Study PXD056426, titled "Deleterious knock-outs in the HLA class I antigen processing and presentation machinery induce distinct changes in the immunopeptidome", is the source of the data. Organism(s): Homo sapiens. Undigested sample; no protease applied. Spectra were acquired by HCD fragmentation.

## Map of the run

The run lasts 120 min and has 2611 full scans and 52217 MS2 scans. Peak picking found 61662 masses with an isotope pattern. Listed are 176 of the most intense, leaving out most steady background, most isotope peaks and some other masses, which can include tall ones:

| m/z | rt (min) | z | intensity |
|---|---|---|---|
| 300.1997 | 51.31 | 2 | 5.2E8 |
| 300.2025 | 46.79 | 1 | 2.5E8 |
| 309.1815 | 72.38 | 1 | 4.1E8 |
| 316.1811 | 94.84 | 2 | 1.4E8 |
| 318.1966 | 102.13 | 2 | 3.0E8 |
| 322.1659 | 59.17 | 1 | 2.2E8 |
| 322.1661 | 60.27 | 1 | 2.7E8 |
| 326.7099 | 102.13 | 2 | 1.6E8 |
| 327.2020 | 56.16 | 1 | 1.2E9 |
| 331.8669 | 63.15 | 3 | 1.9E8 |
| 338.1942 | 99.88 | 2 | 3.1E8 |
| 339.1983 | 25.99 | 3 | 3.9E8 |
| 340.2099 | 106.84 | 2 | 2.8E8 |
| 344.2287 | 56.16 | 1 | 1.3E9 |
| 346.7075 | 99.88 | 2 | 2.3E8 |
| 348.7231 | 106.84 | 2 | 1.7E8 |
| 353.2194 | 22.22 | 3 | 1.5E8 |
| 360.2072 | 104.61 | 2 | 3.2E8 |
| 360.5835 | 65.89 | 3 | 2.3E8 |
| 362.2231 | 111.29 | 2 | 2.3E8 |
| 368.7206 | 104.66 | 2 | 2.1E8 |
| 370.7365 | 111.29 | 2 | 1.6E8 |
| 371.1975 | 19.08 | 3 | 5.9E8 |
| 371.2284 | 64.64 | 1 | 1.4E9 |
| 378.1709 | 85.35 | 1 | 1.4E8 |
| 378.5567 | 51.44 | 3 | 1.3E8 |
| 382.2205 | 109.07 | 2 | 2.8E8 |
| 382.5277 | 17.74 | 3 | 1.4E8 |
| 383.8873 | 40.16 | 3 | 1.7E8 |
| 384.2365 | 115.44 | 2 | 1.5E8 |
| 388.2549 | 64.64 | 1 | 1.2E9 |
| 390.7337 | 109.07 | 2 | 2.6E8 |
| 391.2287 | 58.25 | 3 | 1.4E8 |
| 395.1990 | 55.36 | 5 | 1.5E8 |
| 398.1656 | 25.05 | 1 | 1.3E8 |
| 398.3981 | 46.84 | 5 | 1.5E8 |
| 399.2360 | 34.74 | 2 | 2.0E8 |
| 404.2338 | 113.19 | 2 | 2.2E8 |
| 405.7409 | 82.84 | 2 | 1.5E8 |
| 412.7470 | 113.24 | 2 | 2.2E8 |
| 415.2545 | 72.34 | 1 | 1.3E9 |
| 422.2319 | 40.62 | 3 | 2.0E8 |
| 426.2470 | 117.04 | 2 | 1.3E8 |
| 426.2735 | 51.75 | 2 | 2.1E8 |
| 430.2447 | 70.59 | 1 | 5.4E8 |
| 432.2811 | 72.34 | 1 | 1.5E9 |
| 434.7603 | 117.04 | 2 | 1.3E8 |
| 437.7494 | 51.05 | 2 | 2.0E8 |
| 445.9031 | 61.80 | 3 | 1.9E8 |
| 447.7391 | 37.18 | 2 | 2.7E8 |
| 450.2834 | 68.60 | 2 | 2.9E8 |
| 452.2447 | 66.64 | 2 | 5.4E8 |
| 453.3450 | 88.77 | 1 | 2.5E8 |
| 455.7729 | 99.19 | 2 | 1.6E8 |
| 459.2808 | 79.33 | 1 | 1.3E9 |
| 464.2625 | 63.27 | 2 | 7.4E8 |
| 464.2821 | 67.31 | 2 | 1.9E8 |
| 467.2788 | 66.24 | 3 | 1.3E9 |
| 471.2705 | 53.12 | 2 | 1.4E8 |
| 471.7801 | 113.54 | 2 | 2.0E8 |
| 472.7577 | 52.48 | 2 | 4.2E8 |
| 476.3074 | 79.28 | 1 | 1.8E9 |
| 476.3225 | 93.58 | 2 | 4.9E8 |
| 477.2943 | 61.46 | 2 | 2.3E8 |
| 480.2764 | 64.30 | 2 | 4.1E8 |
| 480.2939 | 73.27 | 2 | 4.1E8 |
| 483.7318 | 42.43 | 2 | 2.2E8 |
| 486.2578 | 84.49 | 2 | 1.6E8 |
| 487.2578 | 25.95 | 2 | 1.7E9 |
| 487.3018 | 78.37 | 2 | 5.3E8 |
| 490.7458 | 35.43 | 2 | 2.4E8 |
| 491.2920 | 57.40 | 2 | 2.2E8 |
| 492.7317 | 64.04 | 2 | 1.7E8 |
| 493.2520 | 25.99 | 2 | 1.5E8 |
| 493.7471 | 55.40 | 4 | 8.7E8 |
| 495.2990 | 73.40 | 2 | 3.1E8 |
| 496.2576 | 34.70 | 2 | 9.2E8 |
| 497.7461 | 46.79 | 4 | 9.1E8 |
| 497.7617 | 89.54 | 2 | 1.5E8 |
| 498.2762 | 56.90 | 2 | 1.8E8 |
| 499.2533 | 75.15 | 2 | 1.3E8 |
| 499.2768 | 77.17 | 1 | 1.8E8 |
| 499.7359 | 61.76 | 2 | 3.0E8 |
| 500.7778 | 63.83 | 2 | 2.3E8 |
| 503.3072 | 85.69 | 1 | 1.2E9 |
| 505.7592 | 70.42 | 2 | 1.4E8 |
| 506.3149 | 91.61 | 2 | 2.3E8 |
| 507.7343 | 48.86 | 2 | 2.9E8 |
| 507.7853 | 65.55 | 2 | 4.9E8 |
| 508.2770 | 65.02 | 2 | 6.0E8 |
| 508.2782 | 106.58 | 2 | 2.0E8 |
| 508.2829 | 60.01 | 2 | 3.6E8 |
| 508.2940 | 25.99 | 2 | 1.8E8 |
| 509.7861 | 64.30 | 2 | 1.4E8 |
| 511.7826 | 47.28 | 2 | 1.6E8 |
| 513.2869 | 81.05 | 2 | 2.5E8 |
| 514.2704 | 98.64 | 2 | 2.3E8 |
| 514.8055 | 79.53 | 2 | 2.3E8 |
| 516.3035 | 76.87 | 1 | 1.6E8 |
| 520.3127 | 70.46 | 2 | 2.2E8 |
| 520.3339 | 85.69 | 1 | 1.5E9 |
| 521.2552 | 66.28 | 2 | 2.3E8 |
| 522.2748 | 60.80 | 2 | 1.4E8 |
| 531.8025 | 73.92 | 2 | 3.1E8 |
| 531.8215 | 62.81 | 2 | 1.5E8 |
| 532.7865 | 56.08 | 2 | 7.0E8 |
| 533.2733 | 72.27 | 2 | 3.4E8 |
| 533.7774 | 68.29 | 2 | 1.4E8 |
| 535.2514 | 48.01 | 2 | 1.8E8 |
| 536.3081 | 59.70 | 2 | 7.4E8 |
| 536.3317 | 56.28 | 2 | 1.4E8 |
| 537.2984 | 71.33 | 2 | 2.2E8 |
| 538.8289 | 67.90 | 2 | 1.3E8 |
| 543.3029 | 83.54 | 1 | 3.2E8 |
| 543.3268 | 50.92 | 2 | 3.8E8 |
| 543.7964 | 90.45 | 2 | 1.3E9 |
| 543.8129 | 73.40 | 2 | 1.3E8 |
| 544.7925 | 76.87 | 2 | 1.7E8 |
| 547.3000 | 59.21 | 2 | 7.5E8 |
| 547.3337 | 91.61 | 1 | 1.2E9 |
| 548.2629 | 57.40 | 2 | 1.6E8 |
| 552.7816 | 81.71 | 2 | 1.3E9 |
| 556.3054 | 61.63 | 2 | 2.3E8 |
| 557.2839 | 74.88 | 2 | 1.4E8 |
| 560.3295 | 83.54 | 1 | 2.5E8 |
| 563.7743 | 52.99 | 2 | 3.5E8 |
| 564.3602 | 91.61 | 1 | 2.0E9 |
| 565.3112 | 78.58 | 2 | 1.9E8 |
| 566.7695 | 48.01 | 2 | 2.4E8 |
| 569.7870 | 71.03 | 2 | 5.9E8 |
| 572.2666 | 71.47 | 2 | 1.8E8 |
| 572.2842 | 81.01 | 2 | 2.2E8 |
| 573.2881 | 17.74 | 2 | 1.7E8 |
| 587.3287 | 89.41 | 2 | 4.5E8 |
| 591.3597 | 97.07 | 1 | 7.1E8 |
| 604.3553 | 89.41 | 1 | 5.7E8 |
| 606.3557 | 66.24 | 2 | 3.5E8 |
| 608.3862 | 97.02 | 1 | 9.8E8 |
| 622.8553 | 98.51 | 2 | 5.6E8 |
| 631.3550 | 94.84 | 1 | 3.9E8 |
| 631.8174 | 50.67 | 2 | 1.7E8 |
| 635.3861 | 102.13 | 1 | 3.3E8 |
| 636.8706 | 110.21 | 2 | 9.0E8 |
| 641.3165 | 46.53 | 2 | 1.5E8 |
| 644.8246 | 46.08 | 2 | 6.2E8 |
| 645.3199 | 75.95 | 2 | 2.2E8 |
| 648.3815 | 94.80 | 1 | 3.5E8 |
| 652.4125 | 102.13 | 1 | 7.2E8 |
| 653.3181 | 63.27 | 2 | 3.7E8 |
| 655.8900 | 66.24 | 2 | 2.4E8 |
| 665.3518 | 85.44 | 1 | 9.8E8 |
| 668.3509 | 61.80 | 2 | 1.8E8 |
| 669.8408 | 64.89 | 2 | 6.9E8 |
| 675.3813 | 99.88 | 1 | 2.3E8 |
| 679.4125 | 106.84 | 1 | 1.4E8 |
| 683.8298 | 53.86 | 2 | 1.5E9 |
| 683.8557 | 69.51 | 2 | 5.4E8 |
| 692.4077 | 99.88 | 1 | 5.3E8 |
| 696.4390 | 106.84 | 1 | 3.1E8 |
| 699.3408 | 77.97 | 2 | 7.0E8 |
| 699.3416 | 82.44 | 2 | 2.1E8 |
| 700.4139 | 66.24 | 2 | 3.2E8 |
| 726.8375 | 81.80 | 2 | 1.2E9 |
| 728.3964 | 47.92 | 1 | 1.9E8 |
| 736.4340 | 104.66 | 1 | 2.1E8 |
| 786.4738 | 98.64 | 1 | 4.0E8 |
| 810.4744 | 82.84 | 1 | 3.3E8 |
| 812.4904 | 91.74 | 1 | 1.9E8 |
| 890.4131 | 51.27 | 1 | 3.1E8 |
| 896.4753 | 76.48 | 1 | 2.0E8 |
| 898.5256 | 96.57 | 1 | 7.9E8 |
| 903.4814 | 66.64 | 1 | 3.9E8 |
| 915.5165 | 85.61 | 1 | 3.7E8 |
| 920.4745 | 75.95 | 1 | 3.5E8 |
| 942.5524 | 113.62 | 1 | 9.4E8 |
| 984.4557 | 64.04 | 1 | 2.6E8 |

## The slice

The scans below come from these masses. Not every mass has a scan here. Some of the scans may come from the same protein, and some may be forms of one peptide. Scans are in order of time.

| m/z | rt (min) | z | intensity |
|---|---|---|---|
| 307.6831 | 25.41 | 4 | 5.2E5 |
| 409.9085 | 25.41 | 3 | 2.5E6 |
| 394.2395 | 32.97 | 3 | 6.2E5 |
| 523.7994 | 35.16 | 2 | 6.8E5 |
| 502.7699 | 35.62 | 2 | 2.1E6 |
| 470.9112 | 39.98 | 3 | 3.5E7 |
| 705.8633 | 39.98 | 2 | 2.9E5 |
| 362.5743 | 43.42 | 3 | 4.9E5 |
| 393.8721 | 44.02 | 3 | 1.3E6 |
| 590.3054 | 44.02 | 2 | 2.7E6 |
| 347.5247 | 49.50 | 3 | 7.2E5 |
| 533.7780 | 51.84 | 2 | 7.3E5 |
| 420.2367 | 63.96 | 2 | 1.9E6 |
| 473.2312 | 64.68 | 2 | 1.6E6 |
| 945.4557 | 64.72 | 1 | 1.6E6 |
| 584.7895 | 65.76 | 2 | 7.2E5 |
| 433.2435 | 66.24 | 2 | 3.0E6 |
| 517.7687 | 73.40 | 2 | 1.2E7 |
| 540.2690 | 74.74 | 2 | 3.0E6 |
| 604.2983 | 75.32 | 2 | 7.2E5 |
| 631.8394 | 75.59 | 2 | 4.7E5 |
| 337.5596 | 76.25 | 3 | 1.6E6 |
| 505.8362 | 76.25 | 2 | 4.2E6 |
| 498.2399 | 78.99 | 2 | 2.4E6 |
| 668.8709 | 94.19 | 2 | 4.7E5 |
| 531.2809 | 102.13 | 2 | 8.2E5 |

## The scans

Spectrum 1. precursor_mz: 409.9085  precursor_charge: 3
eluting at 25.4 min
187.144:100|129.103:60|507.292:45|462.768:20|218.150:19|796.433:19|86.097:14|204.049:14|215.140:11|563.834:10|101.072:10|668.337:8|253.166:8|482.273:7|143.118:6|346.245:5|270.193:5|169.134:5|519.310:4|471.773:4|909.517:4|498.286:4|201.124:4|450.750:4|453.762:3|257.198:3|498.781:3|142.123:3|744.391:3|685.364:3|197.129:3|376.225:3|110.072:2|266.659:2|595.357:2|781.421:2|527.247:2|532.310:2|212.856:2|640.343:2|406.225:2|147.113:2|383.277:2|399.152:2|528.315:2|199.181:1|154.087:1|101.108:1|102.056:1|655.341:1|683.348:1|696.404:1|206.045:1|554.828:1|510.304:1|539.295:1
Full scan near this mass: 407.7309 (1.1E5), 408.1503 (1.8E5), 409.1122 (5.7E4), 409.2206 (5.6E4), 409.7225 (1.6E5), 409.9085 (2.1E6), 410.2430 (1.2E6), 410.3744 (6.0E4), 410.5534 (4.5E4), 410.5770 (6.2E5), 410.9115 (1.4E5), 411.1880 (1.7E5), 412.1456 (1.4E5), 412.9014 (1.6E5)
Call: TLIRPDGEKKA
How sure: confident, 99%
From: Large ribosomal subunit protein uL23 (RPL23A, P62750)
What each peak is:
  86.10 imm. L/I
  101.11 imm. K
  102.06 imm. E
  187.14 a2
  197.13 b2-H2O
  201.12 y2-NH3
  215.14 b2
  218.15 y2
  257.20 int KK
  266.66 y5++
  270.19 int IR
  346.25 y3
  376.23 y10+++
  383.28 int LIR
  399.15 int PDGE
  450.75 y8++
  482.27 int IRPD
  498.29 y9-H2O++
  498.78 y9-NH3++
  507.29 y9++
  527.25 int PDGEK
  532.31 y5
  554.83 y10-H2O++
  563.83 y10++
  655.34 int PDGEKK
  696.40 b6
  744.39 y7

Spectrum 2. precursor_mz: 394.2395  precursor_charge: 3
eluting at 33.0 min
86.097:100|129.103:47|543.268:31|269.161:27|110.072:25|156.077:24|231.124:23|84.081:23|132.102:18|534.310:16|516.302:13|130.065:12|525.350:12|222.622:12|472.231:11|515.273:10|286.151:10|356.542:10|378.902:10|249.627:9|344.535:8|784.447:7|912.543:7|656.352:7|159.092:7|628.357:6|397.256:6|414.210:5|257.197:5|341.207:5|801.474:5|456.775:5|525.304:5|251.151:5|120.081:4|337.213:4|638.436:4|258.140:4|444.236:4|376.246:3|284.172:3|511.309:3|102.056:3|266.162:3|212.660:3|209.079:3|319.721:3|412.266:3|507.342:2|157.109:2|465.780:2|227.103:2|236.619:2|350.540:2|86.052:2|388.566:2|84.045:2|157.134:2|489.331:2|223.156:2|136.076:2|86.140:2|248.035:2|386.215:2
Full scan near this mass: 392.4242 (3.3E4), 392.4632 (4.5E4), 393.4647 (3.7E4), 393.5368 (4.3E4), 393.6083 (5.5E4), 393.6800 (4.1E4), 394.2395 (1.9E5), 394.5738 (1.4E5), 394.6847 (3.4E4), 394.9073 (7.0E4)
Call: REWAIKKHL
How sure: confident, 99%
From: Large ribosomal subunit protein uL18m (MRPL18, Q9H0U6)
What each peak is:
  84.05 imm. E-H2O
  84.08 imm. K-NH3
  86.10 imm. L/I
  102.06 imm. E
  110.07 imm. H
  132.10 y1
  159.09 imm. W
  236.62 b3++
  251.15 y2-H2O
  257.20 int KK
  266.16 int KH
  269.16 y2
  286.15 b2
  319.72 y5++
  388.57 parent-NH3+++
  397.26 y3
  444.24 a3
  456.78 b7++
  472.23 b3
  507.34 y4-H2O
  515.27 a4
  516.30 b8-H2O++
  525.30 b8++
  525.35 y4
  543.27 b4
  628.36 a5
  638.44 y5
  656.35 b5
  784.45 b6
  912.54 b7

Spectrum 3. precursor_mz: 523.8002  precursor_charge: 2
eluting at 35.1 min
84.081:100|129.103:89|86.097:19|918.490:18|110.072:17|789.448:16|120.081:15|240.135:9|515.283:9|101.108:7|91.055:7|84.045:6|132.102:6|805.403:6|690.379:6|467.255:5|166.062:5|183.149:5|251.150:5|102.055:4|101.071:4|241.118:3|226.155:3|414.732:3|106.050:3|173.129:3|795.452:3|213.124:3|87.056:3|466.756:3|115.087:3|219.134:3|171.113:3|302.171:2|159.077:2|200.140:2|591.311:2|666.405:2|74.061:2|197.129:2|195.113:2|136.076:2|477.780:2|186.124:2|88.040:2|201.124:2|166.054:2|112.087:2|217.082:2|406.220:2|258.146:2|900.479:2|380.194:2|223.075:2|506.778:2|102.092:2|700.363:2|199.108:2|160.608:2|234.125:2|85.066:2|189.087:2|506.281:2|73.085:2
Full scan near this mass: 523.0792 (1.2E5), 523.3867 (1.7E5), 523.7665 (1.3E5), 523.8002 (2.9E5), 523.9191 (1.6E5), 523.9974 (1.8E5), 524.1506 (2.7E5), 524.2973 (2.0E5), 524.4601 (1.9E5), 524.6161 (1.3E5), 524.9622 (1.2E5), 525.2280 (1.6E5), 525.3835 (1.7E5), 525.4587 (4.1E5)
Call: KEVVRTDSL
How sure: confident, 99%
From: Nuclear receptor subfamily 4 group A member 2 (NR4A2, P43354) (or a close relative)
What each peak is:
  74.06 imm. T
  84.05 imm. E-H2O
  84.08 imm. K-NH3
  86.10 imm. L/I
  88.04 imm. D
  101.11 a1
  102.06 imm. E
  112.09 imm. R-NH3
  132.10 y1
  201.12 y2-H2O
  219.13 y2
  240.14 b2-H2O
  241.12 b2-NH3
  258.15 b2
  406.22 b7-NH3++
  414.73 b7++
  515.28 parent-NH3++
  591.31 y5
  690.38 y6
  789.45 y7
  900.48 y8-H2O
  918.49 y8

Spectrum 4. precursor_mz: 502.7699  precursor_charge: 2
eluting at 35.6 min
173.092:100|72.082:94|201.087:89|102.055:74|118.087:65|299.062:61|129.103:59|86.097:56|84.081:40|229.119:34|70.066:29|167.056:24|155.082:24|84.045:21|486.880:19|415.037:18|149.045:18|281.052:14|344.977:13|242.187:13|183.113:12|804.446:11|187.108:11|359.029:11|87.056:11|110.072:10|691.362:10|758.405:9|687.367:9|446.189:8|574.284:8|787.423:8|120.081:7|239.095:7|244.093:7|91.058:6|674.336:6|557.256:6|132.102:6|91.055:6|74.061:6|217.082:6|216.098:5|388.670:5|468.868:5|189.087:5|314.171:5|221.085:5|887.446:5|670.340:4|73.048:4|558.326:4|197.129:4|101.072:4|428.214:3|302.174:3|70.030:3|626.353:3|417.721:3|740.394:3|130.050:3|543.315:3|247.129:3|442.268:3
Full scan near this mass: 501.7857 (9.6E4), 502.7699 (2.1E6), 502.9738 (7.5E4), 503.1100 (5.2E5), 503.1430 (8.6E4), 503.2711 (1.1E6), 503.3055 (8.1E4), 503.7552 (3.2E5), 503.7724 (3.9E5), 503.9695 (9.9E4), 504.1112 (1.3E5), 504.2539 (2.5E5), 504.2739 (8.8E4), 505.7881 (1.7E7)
Call: AEIKTTNEV
How sure: confident, 99%
From: Echinoderm microtubule-associated protein-like 4 (EML4, Q9HC35)
What each peak is:
  72.08 imm. V
  74.06 imm. T
  84.05 imm. E-H2O
  84.08 imm. K-NH3
  86.10 imm. L/I
  87.06 imm. N
  102.06 imm. E
  118.09 y1
  173.09 a2
  201.09 b2
  216.10 int TN
  229.12 y2-H2O
  242.19 int IK
  244.09 int NE
  247.13 y2
  314.17 b3
  442.27 b4
  446.19 int TTNE
  543.32 b5
  626.35 b6-H2O
  674.34 y6-NH3
  691.36 y6
  740.39 b7-H2O
  758.41 b7
  787.42 y7-NH3
  804.45 y7
  887.45 b8

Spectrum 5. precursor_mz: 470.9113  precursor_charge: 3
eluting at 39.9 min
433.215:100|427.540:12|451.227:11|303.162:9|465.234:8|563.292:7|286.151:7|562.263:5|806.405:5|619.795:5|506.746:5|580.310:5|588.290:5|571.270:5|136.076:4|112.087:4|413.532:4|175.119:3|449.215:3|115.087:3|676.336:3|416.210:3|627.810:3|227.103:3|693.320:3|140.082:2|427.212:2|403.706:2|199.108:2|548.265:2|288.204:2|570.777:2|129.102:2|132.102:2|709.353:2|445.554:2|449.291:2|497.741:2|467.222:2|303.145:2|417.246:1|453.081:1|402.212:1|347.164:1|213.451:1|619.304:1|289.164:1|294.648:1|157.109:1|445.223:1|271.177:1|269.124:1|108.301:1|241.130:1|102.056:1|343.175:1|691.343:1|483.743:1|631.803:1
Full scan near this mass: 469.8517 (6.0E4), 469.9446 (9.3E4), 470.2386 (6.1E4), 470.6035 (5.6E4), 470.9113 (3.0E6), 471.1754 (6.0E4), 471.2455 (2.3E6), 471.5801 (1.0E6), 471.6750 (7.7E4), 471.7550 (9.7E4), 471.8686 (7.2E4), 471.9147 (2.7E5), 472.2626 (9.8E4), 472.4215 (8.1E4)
Call: REYRPEYERL
How sure: confident, 99%
From: GPN-loop GTPase 1 (GPN1, Q9HCN4)
What each peak is:
  102.06 imm. E
  112.09 imm. R-NH3
  132.10 y1
  136.08 imm. Y
  269.12 b2-NH3
  271.18 y2-NH3
  286.15 b2
  288.20 y2
  294.65 b4-NH3++
  303.16 b4++
  343.18 b5-NH3++
  403.71 y6++
  416.21 b6++
  417.25 y3
  449.22 b3
  465.23 parent-NH3+++
  497.74 b7++
  562.26 b8++
  563.29 y8++
  580.31 y4
  588.29 b4-NH3
  627.81 y9++
  631.80 b9-NH3++
  691.34 y5-H2O
  709.35 y5
  806.41 y6

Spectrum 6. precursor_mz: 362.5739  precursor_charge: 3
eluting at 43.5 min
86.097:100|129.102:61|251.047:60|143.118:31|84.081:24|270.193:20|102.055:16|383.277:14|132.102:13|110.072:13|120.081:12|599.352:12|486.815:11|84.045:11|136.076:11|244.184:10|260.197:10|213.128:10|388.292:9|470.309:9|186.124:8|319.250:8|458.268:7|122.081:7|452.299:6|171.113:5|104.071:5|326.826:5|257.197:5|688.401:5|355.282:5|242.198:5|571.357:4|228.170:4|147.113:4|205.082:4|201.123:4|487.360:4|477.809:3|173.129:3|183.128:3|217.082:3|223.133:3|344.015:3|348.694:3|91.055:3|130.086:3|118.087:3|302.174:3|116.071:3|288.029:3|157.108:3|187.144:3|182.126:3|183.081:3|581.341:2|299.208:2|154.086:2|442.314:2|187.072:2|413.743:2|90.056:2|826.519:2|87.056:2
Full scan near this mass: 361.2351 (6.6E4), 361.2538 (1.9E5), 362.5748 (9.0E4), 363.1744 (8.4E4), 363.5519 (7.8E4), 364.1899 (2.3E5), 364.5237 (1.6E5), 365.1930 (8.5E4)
Call: RLLSEVKKL
How sure: confident, 99%
From: Alpha-centractin (ACTR1A, P61163) (or a close relative)
What each peak is:
  84.05 imm. E-H2O
  84.08 imm. K-NH3
  86.10 imm. L/I
  102.06 imm. E
  132.10 y1
  242.20 a2
  244.18 y4++
  260.20 y2
  270.19 b2
  355.28 a3
  383.28 b3
  388.29 y3
  442.31 a4
  452.30 b4-H2O
  470.31 b4
  477.81 b8++
  487.36 y4
  571.36 a5
  581.34 b5-H2O
  599.35 b5
  826.52 b7

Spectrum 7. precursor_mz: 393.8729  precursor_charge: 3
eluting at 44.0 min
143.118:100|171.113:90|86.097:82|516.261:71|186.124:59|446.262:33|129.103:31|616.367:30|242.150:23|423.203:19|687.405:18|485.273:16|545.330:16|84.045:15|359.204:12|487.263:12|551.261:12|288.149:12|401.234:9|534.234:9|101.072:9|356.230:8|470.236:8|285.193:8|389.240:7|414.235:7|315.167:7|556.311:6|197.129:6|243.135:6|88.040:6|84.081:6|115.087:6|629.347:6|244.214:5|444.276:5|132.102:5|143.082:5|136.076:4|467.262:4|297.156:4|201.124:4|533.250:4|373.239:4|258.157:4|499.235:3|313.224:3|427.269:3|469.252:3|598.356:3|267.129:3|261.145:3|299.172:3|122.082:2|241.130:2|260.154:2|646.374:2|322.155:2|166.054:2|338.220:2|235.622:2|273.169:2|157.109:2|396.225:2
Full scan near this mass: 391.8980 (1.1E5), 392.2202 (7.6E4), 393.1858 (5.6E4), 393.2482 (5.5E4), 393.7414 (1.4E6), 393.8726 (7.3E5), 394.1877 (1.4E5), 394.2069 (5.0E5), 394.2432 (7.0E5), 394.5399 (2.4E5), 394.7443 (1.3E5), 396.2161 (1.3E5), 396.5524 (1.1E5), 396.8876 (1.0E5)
Call: RMIDIQTRM[+15.9949]
How sure: confident, 99%
From: 18S rRNA (guanine-N(7))-methyltransferase (BUD23, O43709)
What each peak is:
  84.05 imm. Q-NH3
  86.10 imm. L/I
  88.04 imm. D
  101.07 imm. Q
  166.05 y1
  201.12 b3++
  258.16 y2-CH4SO
  260.15 a2
  267.13 y4-H2O++
  288.15 b2
  322.16 y2
  359.20 y3-CH4SO
  373.24 a3
  401.23 b3
  423.20 y3
  487.26 y4-CH4SO
  499.24 b4-NH3
  516.26 b4
  533.25 y4-H2O
  534.23 y4-NH3
  551.26 y4
  629.35 b5

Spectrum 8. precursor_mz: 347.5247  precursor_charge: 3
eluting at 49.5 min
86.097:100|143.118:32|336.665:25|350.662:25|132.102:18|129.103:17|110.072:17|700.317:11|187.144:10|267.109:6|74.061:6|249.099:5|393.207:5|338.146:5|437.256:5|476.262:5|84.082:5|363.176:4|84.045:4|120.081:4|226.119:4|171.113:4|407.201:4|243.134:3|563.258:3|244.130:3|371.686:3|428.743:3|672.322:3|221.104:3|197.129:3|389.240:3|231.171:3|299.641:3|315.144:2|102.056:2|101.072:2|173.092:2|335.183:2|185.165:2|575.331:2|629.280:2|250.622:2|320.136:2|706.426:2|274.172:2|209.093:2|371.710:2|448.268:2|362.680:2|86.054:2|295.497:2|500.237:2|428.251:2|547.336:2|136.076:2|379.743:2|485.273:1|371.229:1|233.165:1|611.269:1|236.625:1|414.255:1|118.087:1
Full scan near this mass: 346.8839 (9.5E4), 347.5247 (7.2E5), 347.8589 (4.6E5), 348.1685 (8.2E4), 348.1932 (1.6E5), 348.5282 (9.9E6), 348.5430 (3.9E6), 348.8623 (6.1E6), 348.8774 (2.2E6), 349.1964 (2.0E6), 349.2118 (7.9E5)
Call: TLFTHSHVV
How sure: unlikely, 30%
From: Serine/threonine-protein kinase 36 (STK36, Q9NRP7), if the peptide is right
What each peak is:
  74.06 a1
  86.10 imm. L/I
  110.07 imm. H
  118.09 y1
  120.08 imm. F
  187.14 a2
  197.13 b2-H2O

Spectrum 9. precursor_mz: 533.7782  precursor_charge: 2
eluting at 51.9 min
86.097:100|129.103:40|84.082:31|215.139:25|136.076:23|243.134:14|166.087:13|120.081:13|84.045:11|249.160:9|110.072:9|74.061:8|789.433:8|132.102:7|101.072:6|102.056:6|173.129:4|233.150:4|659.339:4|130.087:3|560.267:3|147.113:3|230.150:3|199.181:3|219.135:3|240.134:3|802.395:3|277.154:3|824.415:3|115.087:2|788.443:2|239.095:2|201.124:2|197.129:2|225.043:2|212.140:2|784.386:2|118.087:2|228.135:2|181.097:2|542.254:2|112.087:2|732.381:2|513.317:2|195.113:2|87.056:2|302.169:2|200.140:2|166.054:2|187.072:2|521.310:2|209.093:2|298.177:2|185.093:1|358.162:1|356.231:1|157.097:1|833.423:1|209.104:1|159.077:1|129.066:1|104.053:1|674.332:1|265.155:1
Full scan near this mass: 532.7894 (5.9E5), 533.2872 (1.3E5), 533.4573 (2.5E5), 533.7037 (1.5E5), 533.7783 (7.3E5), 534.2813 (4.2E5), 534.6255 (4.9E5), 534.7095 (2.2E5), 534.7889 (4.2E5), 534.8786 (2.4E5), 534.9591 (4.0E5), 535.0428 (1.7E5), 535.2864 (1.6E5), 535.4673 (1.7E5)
Call: IEDSTKQVF
How sure: confident, 99%
From: Breast cancer type 2 susceptibility protein (BRCA2, P51587)
What each peak is:
  74.06 imm. T
  84.05 imm. E-H2O
  84.08 imm. K-NH3
  86.10 imm. L/I
  101.07 imm. Q
  102.06 imm. E
  120.08 imm. F
  166.09 y1
  200.14 int QV-CO
  212.14 int TK-H2O
  215.14 a2
  228.14 int QV
  230.15 int TK
  243.13 b2
  265.16 y2
  356.23 int KQV
  358.16 b3
  521.31 y4
  674.33 b6
  784.39 b7-H2O
  802.40 b7
  824.42 y7

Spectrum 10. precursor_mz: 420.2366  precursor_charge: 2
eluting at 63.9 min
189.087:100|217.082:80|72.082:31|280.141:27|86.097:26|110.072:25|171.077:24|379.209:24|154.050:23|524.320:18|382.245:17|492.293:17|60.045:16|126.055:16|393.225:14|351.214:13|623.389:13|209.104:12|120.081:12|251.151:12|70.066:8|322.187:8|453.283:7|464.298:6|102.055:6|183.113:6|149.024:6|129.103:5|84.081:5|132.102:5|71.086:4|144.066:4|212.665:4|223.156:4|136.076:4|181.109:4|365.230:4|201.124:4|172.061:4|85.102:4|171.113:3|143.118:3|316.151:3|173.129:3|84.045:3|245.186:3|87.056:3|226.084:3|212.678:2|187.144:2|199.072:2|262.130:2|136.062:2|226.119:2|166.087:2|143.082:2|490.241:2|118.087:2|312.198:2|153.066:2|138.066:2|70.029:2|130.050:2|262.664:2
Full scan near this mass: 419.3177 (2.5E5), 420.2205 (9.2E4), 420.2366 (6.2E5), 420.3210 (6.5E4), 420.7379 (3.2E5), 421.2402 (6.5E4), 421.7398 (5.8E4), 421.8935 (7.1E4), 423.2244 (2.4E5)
Call: SEVAAHLL
How sure: probable, 95%
From: Serine/threonine-protein kinase 36 (STK36, Q9NRP7)
What each peak is:
  60.05 a1
  72.08 imm. V
  84.05 imm. E-H2O
  86.10 imm. L/I
  102.06 imm. E
  110.07 imm. H
  132.10 y1
  143.08 int AA
  143.12 int VA-CO
  171.11 int VA
  181.11 int AH-CO
  189.09 a2
  199.07 b2-H2O
  209.10 int AH
  217.08 b2
  223.16 int HL-CO
  245.19 y2
  251.15 int HL
  262.66 y5++
  280.14 int AAH
  312.20 y6++
  316.15 b3
  322.19 int AHL
  379.21 int VAAH
  382.25 y3
  393.23 int AAHL
  453.28 y4
  524.32 y5
  623.39 y6

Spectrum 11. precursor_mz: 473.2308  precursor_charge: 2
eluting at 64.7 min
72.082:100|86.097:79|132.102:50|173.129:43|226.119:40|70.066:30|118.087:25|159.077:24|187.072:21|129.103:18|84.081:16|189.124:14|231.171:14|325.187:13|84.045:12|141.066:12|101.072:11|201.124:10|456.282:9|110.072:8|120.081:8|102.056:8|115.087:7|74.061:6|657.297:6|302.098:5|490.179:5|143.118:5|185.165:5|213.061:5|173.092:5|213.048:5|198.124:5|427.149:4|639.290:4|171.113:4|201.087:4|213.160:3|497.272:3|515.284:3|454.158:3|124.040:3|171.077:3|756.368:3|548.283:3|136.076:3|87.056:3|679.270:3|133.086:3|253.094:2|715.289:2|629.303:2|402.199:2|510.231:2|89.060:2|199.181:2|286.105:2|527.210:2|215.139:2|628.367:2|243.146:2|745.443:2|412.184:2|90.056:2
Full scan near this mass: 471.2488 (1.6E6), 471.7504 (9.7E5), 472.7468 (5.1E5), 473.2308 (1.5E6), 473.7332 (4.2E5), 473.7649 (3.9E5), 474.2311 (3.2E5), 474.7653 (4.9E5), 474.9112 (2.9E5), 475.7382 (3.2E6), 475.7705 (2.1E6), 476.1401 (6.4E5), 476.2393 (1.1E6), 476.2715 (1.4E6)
Call: GEDSTPQVL
How sure: confident, 98%
From: Gamma-tubulin complex component 5 (TUBGCP5, Q96RT8)
What each peak is:
  70.07 imm. P
  72.08 imm. V
  74.06 imm. T
  84.05 imm. E-H2O
  86.10 imm. L/I
  101.07 imm. Q
  102.06 imm. E
  132.10 y1
  159.08 a2
  187.07 b2
  198.12 int PQ-CO
  213.16 y2-H2O
  226.12 int PQ
  231.17 y2
  302.10 b3
  325.19 int PQV
  456.28 y4
  490.18 b5
  715.29 b7

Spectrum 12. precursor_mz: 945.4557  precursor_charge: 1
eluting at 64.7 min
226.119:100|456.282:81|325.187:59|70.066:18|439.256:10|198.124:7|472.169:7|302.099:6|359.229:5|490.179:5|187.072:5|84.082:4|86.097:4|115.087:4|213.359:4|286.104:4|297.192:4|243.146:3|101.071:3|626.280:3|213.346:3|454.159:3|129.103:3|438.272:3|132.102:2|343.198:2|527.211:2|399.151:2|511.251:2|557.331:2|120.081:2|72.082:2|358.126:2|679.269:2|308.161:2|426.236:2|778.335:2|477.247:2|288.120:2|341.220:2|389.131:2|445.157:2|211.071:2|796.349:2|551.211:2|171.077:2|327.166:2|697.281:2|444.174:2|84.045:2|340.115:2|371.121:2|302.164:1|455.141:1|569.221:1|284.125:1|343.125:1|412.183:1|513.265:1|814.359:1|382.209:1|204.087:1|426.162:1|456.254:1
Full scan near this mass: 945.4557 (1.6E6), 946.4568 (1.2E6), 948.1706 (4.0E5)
The same neutral mass as scan 11, at another charge and at about the same time. Shared peaks include scan 11's b2, b3, b5, y1 and y4.
Call: GEDSTPQVL
How sure: confident, 99%
From: Gamma-tubulin complex component 5 (TUBGCP5, Q96RT8)
What each peak is:
  70.07 imm. P
  72.08 imm. V
  84.05 imm. E-H2O
  86.10 imm. L/I
  101.07 imm. Q
  132.10 y1
  187.07 b2
  302.10 b3
  325.19 int PQV
  327.17 int TPQ
  341.22 y3-H2O
  359.23 y3
  371.12 b4-H2O
  389.13 b4
  426.24 int TPQV
  438.27 y4-H2O
  439.26 y4-NH3
  456.28 y4
  472.17 b5-H2O
  490.18 b5
  557.33 y5
  569.22 b6-H2O
  697.28 b7-H2O
  796.35 b8-H2O
  814.36 b8

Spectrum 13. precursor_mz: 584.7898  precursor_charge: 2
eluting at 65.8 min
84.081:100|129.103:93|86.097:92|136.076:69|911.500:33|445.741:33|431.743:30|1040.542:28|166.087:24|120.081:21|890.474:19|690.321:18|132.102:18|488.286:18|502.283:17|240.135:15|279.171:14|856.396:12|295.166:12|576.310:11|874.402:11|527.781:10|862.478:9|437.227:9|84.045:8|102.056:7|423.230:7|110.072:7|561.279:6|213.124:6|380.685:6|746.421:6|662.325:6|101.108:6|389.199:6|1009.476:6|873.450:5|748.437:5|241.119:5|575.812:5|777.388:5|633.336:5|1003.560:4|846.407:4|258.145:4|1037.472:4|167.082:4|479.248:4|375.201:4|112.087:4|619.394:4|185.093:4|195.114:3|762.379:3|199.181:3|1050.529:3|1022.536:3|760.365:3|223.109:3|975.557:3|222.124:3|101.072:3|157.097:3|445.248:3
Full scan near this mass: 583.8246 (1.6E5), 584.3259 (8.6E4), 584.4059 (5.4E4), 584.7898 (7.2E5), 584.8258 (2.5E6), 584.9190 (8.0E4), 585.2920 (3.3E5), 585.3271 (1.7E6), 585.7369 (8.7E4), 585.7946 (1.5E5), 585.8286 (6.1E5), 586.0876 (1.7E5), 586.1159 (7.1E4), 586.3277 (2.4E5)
Call: REFQEPSYI
How sure: likely, 70%
From: Neurite extension and migration factor (NEXMIF, Q5QGS0), if the peptide is right
What each peak is:
  84.05 imm. E-H2O
  86.10 imm. L/I
  101.07 imm. Q
  102.06 imm. E
  112.09 imm. R-NH3
  120.08 imm. F
  132.10 y1
  136.08 imm. Y
  295.17 y2
  479.25 y4
  561.28 b4
  662.33 a5
  690.32 b5
  846.41 a7
  856.40 b7-H2O
  874.40 b7
  1009.48 a8
  1037.47 b8
Apparently also in the isolation window: KEYERAIIF/2 at m/z 584.82, with y1 166.09, b2 258.15, y2 279.17, y5 619.39, y6 748.44, b6 777.39, b7 890.47, y7 911.50, b8 1003.56, y8 1040.54

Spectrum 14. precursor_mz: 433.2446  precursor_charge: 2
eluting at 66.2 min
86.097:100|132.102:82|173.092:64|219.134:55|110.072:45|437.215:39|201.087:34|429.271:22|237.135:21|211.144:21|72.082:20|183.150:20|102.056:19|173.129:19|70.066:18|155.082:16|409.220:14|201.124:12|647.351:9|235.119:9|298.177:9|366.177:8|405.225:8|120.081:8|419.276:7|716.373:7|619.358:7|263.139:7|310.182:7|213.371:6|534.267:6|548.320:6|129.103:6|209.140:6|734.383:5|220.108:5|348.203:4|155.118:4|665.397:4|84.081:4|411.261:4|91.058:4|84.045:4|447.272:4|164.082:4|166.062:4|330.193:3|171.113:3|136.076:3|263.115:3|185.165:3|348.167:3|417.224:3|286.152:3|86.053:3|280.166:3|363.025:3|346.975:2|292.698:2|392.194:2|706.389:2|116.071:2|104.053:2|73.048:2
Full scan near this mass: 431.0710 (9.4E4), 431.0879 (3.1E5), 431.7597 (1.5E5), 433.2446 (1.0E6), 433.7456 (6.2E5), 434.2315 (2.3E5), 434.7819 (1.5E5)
Call: AEVHPISL
How sure: confident, 99%
From: Breast cancer type 2 susceptibility protein (BRCA2, P51587)
What each peak is:
  70.07 imm. P
  72.08 imm. V
  84.05 imm. E-H2O
  86.10 imm. L/I
  102.06 imm. E
  110.07 imm. H
  132.10 y1
  173.09 a2
  183.15 int PI-CO
  201.09 b2
  201.12 y2-H2O
  209.14 int VH-CO
  211.14 int PI
  219.13 y2
  235.12 int HP
  237.14 int VH
  280.17 int PIS-H2O
  298.18 int PIS
  348.17 int EVH-H2O
  348.20 int HPI
  366.18 int EVH
  409.22 a4
  411.26 y4-H2O
  429.27 y4
  437.22 b4
  447.27 int VHPI
  534.27 b5
  548.32 y5-H2O
  619.36 a6
  647.35 b6
  665.40 y6
  706.39 a7
  716.37 b7-H2O
  734.38 b7

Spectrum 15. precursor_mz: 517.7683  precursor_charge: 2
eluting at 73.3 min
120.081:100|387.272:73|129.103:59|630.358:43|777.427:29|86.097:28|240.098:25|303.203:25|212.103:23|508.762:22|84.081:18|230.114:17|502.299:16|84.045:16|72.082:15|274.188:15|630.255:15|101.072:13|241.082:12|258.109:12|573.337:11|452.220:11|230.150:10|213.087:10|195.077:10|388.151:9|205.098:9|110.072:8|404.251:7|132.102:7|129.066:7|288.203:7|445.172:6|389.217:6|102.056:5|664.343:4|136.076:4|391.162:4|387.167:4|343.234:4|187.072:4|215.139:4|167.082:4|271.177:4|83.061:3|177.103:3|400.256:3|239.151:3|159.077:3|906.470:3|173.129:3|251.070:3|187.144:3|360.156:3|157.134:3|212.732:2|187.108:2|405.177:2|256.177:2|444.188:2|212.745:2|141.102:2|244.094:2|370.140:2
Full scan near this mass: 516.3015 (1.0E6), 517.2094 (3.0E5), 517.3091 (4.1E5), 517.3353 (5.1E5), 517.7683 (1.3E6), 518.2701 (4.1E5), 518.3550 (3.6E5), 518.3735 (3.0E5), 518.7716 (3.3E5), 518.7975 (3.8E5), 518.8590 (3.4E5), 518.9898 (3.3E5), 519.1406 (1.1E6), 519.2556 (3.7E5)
Call: QEFGADVRL
How sure: confident, 99%
From: Bromodomain-containing protein 4 (BRD4, O60885)
What each peak is:
  72.08 imm. V
  84.05 imm. E-H2O
  86.10 imm. L/I
  101.07 a1
  102.06 imm. E
  120.08 imm. F
  129.07 int GA
  132.10 y1
  159.08 int AD-CO
  177.10 int FG-CO
  187.07 int AD
  205.10 int FG
  230.11 a2
  240.10 b2-H2O
  241.08 b2-NH3
  244.09 int GAD
  256.18 int VR
  258.11 b2
  271.18 y2-NH3
  288.20 y2
  387.17 b3-H2O
  387.27 y3
  388.15 b3-NH3
  389.22 y7++
  391.16 int FGAD
  405.18 b3
  444.19 b4-H2O
  445.17 b4-NH3
  452.22 b8++
  502.30 y4
  508.76 parent-H2O++
  573.34 y5
  630.26 b6-H2O
  630.36 y6
  777.43 y7
  906.47 y8

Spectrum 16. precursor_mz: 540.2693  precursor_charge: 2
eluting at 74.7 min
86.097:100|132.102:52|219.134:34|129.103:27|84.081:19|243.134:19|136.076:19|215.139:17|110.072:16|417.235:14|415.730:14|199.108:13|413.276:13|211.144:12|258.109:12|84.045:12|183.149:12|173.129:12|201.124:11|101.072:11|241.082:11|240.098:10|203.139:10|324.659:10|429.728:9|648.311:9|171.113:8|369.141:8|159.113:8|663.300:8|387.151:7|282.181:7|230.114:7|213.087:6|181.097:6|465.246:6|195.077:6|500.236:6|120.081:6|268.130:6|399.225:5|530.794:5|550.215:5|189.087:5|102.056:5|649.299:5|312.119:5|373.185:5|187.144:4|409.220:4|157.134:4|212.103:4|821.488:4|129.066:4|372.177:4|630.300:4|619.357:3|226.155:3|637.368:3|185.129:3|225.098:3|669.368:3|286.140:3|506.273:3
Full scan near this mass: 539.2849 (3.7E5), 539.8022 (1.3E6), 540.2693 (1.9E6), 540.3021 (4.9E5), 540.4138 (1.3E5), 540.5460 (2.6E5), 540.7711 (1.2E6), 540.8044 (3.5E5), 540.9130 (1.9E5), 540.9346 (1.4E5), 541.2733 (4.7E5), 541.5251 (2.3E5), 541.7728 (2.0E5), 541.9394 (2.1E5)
Call: IEEQYPTSL
How sure: confident, 99%
From: Breast cancer type 2 susceptibility protein (BRCA2, P51587)
What each peak is:
  84.05 imm. E-H2O
  86.10 imm. L/I
  101.07 imm. Q
  102.06 imm. E
  132.10 y1
  136.08 imm. Y
  171.11 int PT-CO
  181.10 int PT-H2O
  189.09 int TS
  199.11 int PT
  201.12 y2-H2O
  215.14 a2
  219.13 y2
  230.11 int EQ-CO
  240.10 int EQ-H2O
  243.13 b2
  258.11 int EQ
  268.13 int PTS-H2O
  286.14 int PTS
  369.14 int EEQ-H2O
  372.18 b3
  387.15 int EEQ
  399.23 y4-H2O
  417.24 y4
  500.24 b4
  550.22 int EEQY
  663.30 b5

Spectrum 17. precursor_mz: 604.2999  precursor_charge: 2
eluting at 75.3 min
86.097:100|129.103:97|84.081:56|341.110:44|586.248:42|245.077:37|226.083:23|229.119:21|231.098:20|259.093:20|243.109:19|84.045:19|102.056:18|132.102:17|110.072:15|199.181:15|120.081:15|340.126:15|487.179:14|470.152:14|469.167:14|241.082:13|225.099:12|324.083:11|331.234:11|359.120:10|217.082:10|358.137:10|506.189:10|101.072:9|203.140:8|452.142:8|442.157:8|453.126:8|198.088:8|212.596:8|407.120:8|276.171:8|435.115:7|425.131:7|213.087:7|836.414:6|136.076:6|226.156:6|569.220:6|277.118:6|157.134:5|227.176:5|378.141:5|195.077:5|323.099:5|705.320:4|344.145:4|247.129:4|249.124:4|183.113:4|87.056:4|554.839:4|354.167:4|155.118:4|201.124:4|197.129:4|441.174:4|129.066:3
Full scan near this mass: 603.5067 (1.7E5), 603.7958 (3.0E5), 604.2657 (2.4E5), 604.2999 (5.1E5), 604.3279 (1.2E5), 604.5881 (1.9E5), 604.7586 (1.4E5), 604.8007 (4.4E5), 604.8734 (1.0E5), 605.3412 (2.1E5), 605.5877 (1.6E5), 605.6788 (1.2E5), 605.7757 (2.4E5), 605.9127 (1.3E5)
Call: EEIDENFKAL
How sure: confident, 99%
From: Calpain-1 catalytic subunit (CAPN1, P07384)
What each peak is:
  84.05 imm. E-H2O
  84.08 imm. K-NH3
  86.10 imm. L/I
  87.06 imm. N
  102.06 a1
  120.08 imm. F
  132.10 y1
  203.14 y2
  231.10 a2
  241.08 b2-H2O
  259.09 b2
  331.23 y3
  341.11 int DEN-H2O
  354.17 b3-H2O
  359.12 int DEN
  506.19 int DENF
  836.41 y7

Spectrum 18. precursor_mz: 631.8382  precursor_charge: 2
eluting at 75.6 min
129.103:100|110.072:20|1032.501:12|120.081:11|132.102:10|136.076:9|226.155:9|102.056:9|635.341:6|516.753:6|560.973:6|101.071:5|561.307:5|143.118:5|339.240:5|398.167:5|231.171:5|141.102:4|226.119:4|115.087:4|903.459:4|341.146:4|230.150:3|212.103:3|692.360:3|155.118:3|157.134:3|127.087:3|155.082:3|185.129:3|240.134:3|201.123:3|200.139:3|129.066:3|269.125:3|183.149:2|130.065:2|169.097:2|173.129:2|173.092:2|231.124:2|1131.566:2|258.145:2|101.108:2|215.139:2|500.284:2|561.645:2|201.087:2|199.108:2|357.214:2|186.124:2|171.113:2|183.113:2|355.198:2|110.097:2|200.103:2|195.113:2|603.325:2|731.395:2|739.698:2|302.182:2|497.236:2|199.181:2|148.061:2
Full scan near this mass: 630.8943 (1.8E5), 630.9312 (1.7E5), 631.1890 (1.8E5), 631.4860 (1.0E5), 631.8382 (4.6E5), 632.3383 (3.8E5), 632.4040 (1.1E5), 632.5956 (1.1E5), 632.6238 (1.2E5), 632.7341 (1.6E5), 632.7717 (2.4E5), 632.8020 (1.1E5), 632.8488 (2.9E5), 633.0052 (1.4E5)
Call: KETYLGPNEVL
How sure: confident, 99%
From: Protein TASOR (TASOR, Q9UK61)
What each peak is:
  101.11 a1
  102.06 imm. E
  132.10 y1
  136.08 imm. Y
  230.15 a2
  231.17 y2
  240.13 b2-H2O
  258.15 b2
  516.75 b9++
  635.34 b5
  692.36 b6
  903.46 b8
  1032.50 b9
  1131.57 b10

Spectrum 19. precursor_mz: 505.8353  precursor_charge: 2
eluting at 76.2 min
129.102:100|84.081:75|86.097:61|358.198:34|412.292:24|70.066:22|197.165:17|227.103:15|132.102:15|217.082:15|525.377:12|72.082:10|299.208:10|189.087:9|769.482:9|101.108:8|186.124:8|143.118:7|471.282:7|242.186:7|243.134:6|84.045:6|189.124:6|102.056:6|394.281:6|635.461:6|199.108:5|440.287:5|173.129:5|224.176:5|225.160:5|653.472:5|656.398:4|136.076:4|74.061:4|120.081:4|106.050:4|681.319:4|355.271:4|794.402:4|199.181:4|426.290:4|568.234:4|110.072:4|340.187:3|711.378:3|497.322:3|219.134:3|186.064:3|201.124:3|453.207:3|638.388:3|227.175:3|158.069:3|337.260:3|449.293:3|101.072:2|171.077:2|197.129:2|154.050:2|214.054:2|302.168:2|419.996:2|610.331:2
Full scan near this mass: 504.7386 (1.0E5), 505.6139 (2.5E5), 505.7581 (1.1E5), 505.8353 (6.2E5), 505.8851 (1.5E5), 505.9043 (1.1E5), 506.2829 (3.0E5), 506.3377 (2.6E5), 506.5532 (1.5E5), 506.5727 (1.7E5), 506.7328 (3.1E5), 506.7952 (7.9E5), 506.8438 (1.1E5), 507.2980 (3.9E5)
Call: KLLGKLPEL
How sure: confident, 99%
From: Nuclear receptor subfamily 4 group A member 2 (NR4A2, P43354)
What each peak is:
  70.07 imm. P
  84.05 imm. E-H2O
  84.08 imm. K-NH3
  86.10 imm. L/I
  101.11 a1
  102.06 imm. E
  132.10 y1
  224.18 b2-H2O
  225.16 b2-NH3
  242.19 b2
  243.13 y2-H2O
  299.21 int LGK
  337.26 b3-H2O
  340.19 y3-H2O
  355.27 b3
  358.20 y3
  394.28 b4-H2O
  412.29 b4
  440.29 b8++
  471.28 y4
  497.32 parent-NH3++
  635.46 b6-H2O
  638.39 y6-H2O
  653.47 b6
  656.40 y6
  769.48 y7

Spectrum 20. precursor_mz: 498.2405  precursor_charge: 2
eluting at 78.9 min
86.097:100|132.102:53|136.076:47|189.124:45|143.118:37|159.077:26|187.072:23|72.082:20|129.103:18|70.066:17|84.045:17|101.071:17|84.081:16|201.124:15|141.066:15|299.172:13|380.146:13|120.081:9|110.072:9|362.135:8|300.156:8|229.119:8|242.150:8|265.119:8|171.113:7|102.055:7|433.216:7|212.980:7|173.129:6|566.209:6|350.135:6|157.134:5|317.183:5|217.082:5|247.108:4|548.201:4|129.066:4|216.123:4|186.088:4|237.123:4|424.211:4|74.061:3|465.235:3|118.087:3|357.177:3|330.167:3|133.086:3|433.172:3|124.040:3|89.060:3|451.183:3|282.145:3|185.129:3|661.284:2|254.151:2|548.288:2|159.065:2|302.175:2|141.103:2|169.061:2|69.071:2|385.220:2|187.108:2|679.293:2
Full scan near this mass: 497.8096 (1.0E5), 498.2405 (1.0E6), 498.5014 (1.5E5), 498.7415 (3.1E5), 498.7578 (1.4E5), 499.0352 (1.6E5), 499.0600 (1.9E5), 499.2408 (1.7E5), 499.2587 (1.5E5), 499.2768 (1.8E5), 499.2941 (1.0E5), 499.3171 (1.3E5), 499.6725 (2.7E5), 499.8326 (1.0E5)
Call: GEYTDIQGL
How sure: confident, 99%
From: MORN repeat-containing protein 2 (MORN2, Q502X0)
What each peak is:
  74.06 imm. T
  84.05 imm. E-H2O
  86.10 imm. L/I
  101.07 imm. Q
  102.06 imm. E
  132.10 y1
  136.08 imm. Y
  159.08 a2
  169.06 b2-H2O
  171.11 y2-H2O
  186.09 int QG
  187.07 b2
  189.12 y2
  201.12 int DI-CO
  217.08 int TD
  229.12 int DI
  237.12 int YT-CO
  242.15 int IQ
  247.11 int YT-H2O
  265.12 int YT
  299.17 y3-H2O
  300.16 y3-NH3
  317.18 y3
  330.17 int TDI
  350.14 b3
  357.18 int DIQ
  362.14 int YTD-H2O
  380.15 int YTD
  433.17 b4-H2O
  451.18 b4
  548.20 b5-H2O
  566.21 b5
  661.28 b6-H2O
  679.29 b6

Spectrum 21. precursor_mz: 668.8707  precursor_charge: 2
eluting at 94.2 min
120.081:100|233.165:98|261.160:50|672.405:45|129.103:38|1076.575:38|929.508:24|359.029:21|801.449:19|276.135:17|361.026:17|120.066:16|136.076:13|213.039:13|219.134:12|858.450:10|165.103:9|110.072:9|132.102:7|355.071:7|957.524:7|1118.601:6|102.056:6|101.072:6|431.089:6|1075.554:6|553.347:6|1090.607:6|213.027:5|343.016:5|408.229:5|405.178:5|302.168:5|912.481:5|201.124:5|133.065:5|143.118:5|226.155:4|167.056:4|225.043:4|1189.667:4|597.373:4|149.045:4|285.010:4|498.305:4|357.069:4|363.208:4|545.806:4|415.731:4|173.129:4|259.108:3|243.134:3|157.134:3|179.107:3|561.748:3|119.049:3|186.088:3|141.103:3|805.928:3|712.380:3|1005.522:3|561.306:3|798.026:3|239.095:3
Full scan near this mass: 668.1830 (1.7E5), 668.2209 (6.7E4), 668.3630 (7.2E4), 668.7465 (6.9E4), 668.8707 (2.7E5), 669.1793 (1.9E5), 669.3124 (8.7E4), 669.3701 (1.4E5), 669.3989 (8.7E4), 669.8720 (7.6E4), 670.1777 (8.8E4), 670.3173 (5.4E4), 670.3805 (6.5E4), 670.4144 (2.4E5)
Call: FLFQEPRSIVT
How sure: confident, 99%
From: Protein TASOR (TASOR, Q9UK61)
What each peak is:
  101.07 imm. Q
  102.06 y1-H2O
  120.07 y1
  120.08 imm. F
  201.12 y2-H2O
  219.13 y2
  233.17 a2
  261.16 b2
  276.14 int FQ
  405.18 int FQE
  408.23 b3
  553.35 int PRSIV
  672.41 y6
  801.45 y7
  912.48 y8-NH3
  929.51 y8
  1005.52 b8
  1076.58 y9
  1090.61 a9
  1118.60 b9
  1189.67 y10

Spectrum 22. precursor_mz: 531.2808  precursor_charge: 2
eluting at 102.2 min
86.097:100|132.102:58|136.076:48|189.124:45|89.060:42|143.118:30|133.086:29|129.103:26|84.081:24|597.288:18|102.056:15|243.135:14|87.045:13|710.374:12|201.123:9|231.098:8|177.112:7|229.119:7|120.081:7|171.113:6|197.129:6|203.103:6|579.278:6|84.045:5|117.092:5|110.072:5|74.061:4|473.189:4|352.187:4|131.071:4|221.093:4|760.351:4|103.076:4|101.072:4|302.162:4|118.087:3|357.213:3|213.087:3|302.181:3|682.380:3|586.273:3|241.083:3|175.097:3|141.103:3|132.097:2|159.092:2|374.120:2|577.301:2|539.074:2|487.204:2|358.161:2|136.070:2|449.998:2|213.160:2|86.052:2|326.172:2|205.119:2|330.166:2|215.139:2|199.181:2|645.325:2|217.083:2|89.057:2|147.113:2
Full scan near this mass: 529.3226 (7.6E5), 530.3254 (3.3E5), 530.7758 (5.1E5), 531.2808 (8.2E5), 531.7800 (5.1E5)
Call: [-17.0265]-QEIKDIYGL
How sure: confident, 98%
From: Lipid droplet-associated hydrolase (LDAH, Q9H6V9)
What each peak is:
  84.05 a1
  84.08 imm. K-NH3
  86.10 imm. L/I
  101.07 imm. Q
  102.06 imm. E
  132.10 y1
  136.08 imm. Y
  171.11 y2-H2O
  189.12 y2
  201.12 int DI-CO
  213.09 a2
  215.14 int EI-CO
  221.09 int YG
  229.12 int DI
  241.08 b2
  243.14 int EI
  326.17 a3
  352.19 y3
  357.21 int IKD
  579.28 b5-H2O
  597.29 b5
  682.38 a6
  710.37 b6

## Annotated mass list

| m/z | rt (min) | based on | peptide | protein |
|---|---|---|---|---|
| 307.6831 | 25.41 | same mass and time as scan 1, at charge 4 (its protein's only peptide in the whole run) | TLIRPDGEKKA | RPL23A (rests on one peptide) |
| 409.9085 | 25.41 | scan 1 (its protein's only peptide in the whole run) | TLIRPDGEKKA | RPL23A (rests on one peptide) |
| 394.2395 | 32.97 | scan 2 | REWAIKKHL | MRPL18 |
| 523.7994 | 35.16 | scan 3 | KEVVRTDSL | NR4A2 (or a close relative) |
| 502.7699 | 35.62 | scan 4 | AEIKTTNEV | EML4 |
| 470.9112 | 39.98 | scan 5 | REYRPEYERL | GPN1 |
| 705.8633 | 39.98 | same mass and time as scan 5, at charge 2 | REYRPEYERL | GPN1 |
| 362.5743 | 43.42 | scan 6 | RLLSEVKKL | ACTR1A (or a close relative) |
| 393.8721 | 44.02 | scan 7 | RMIDIQTRM[+15.9949] | BUD23 |
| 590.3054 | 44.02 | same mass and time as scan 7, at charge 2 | RMIDIQTRM[+15.9949] | BUD23 |
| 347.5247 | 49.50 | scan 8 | TLFTHSHVV (only a guess) | STK36, if the peptide is right |
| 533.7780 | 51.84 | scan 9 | IEDSTKQVF | BRCA2 |
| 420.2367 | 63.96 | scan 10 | SEVAAHLL | STK36 |
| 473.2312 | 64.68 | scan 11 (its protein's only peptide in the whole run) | GEDSTPQVL | TUBGCP5 (rests on one peptide) |
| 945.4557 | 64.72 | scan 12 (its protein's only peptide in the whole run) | GEDSTPQVL | TUBGCP5 (rests on one peptide) |
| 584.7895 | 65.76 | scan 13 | REFQEPSYI (uncertain) | NEXMIF, if the peptide is right |
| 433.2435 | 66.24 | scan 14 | AEVHPISL | BRCA2 |
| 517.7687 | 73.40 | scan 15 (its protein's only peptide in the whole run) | QEFGADVRL | BRD4 (rests on one peptide) |
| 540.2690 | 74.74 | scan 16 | IEEQYPTSL | BRCA2 |
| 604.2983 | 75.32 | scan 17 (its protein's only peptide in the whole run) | EEIDENFKAL | CAPN1 (rests on one peptide) |
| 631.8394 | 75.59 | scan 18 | KETYLGPNEVL | TASOR |
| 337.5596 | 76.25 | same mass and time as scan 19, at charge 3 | KLLGKLPEL | NR4A2 |
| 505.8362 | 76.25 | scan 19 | KLLGKLPEL | NR4A2 |
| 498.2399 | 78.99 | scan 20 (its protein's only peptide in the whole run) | GEYTDIQGL | MORN2 (rests on one peptide) |
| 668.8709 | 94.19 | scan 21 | FLFQEPRSIVT | TASOR |
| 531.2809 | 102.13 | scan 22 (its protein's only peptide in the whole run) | [-17.0265]-QEIKDIYGL | LDAH (rests on one peptide) |

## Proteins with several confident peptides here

- Scans 3 and 19: 2 peptides of Nuclear receptor subfamily 4 group A member 2 (NR4A2, P43354). These scans cover residues 330-338 and 554-562 of its 598 residues. 1 of the peptides could also come from a close relative.
- Scans 9, 14 and 16: 3 peptides of Breast cancer type 2 susceptibility protein (BRCA2, P51587). These scans cover residues 1034-1042, 1253-1260 and 2003-2011 of its 3418 residues.
- Scans 18 and 21: 2 peptides of Protein TASOR (TASOR, Q9UK61). These scans cover residues 413-423 and 494-504 of its 1670 residues.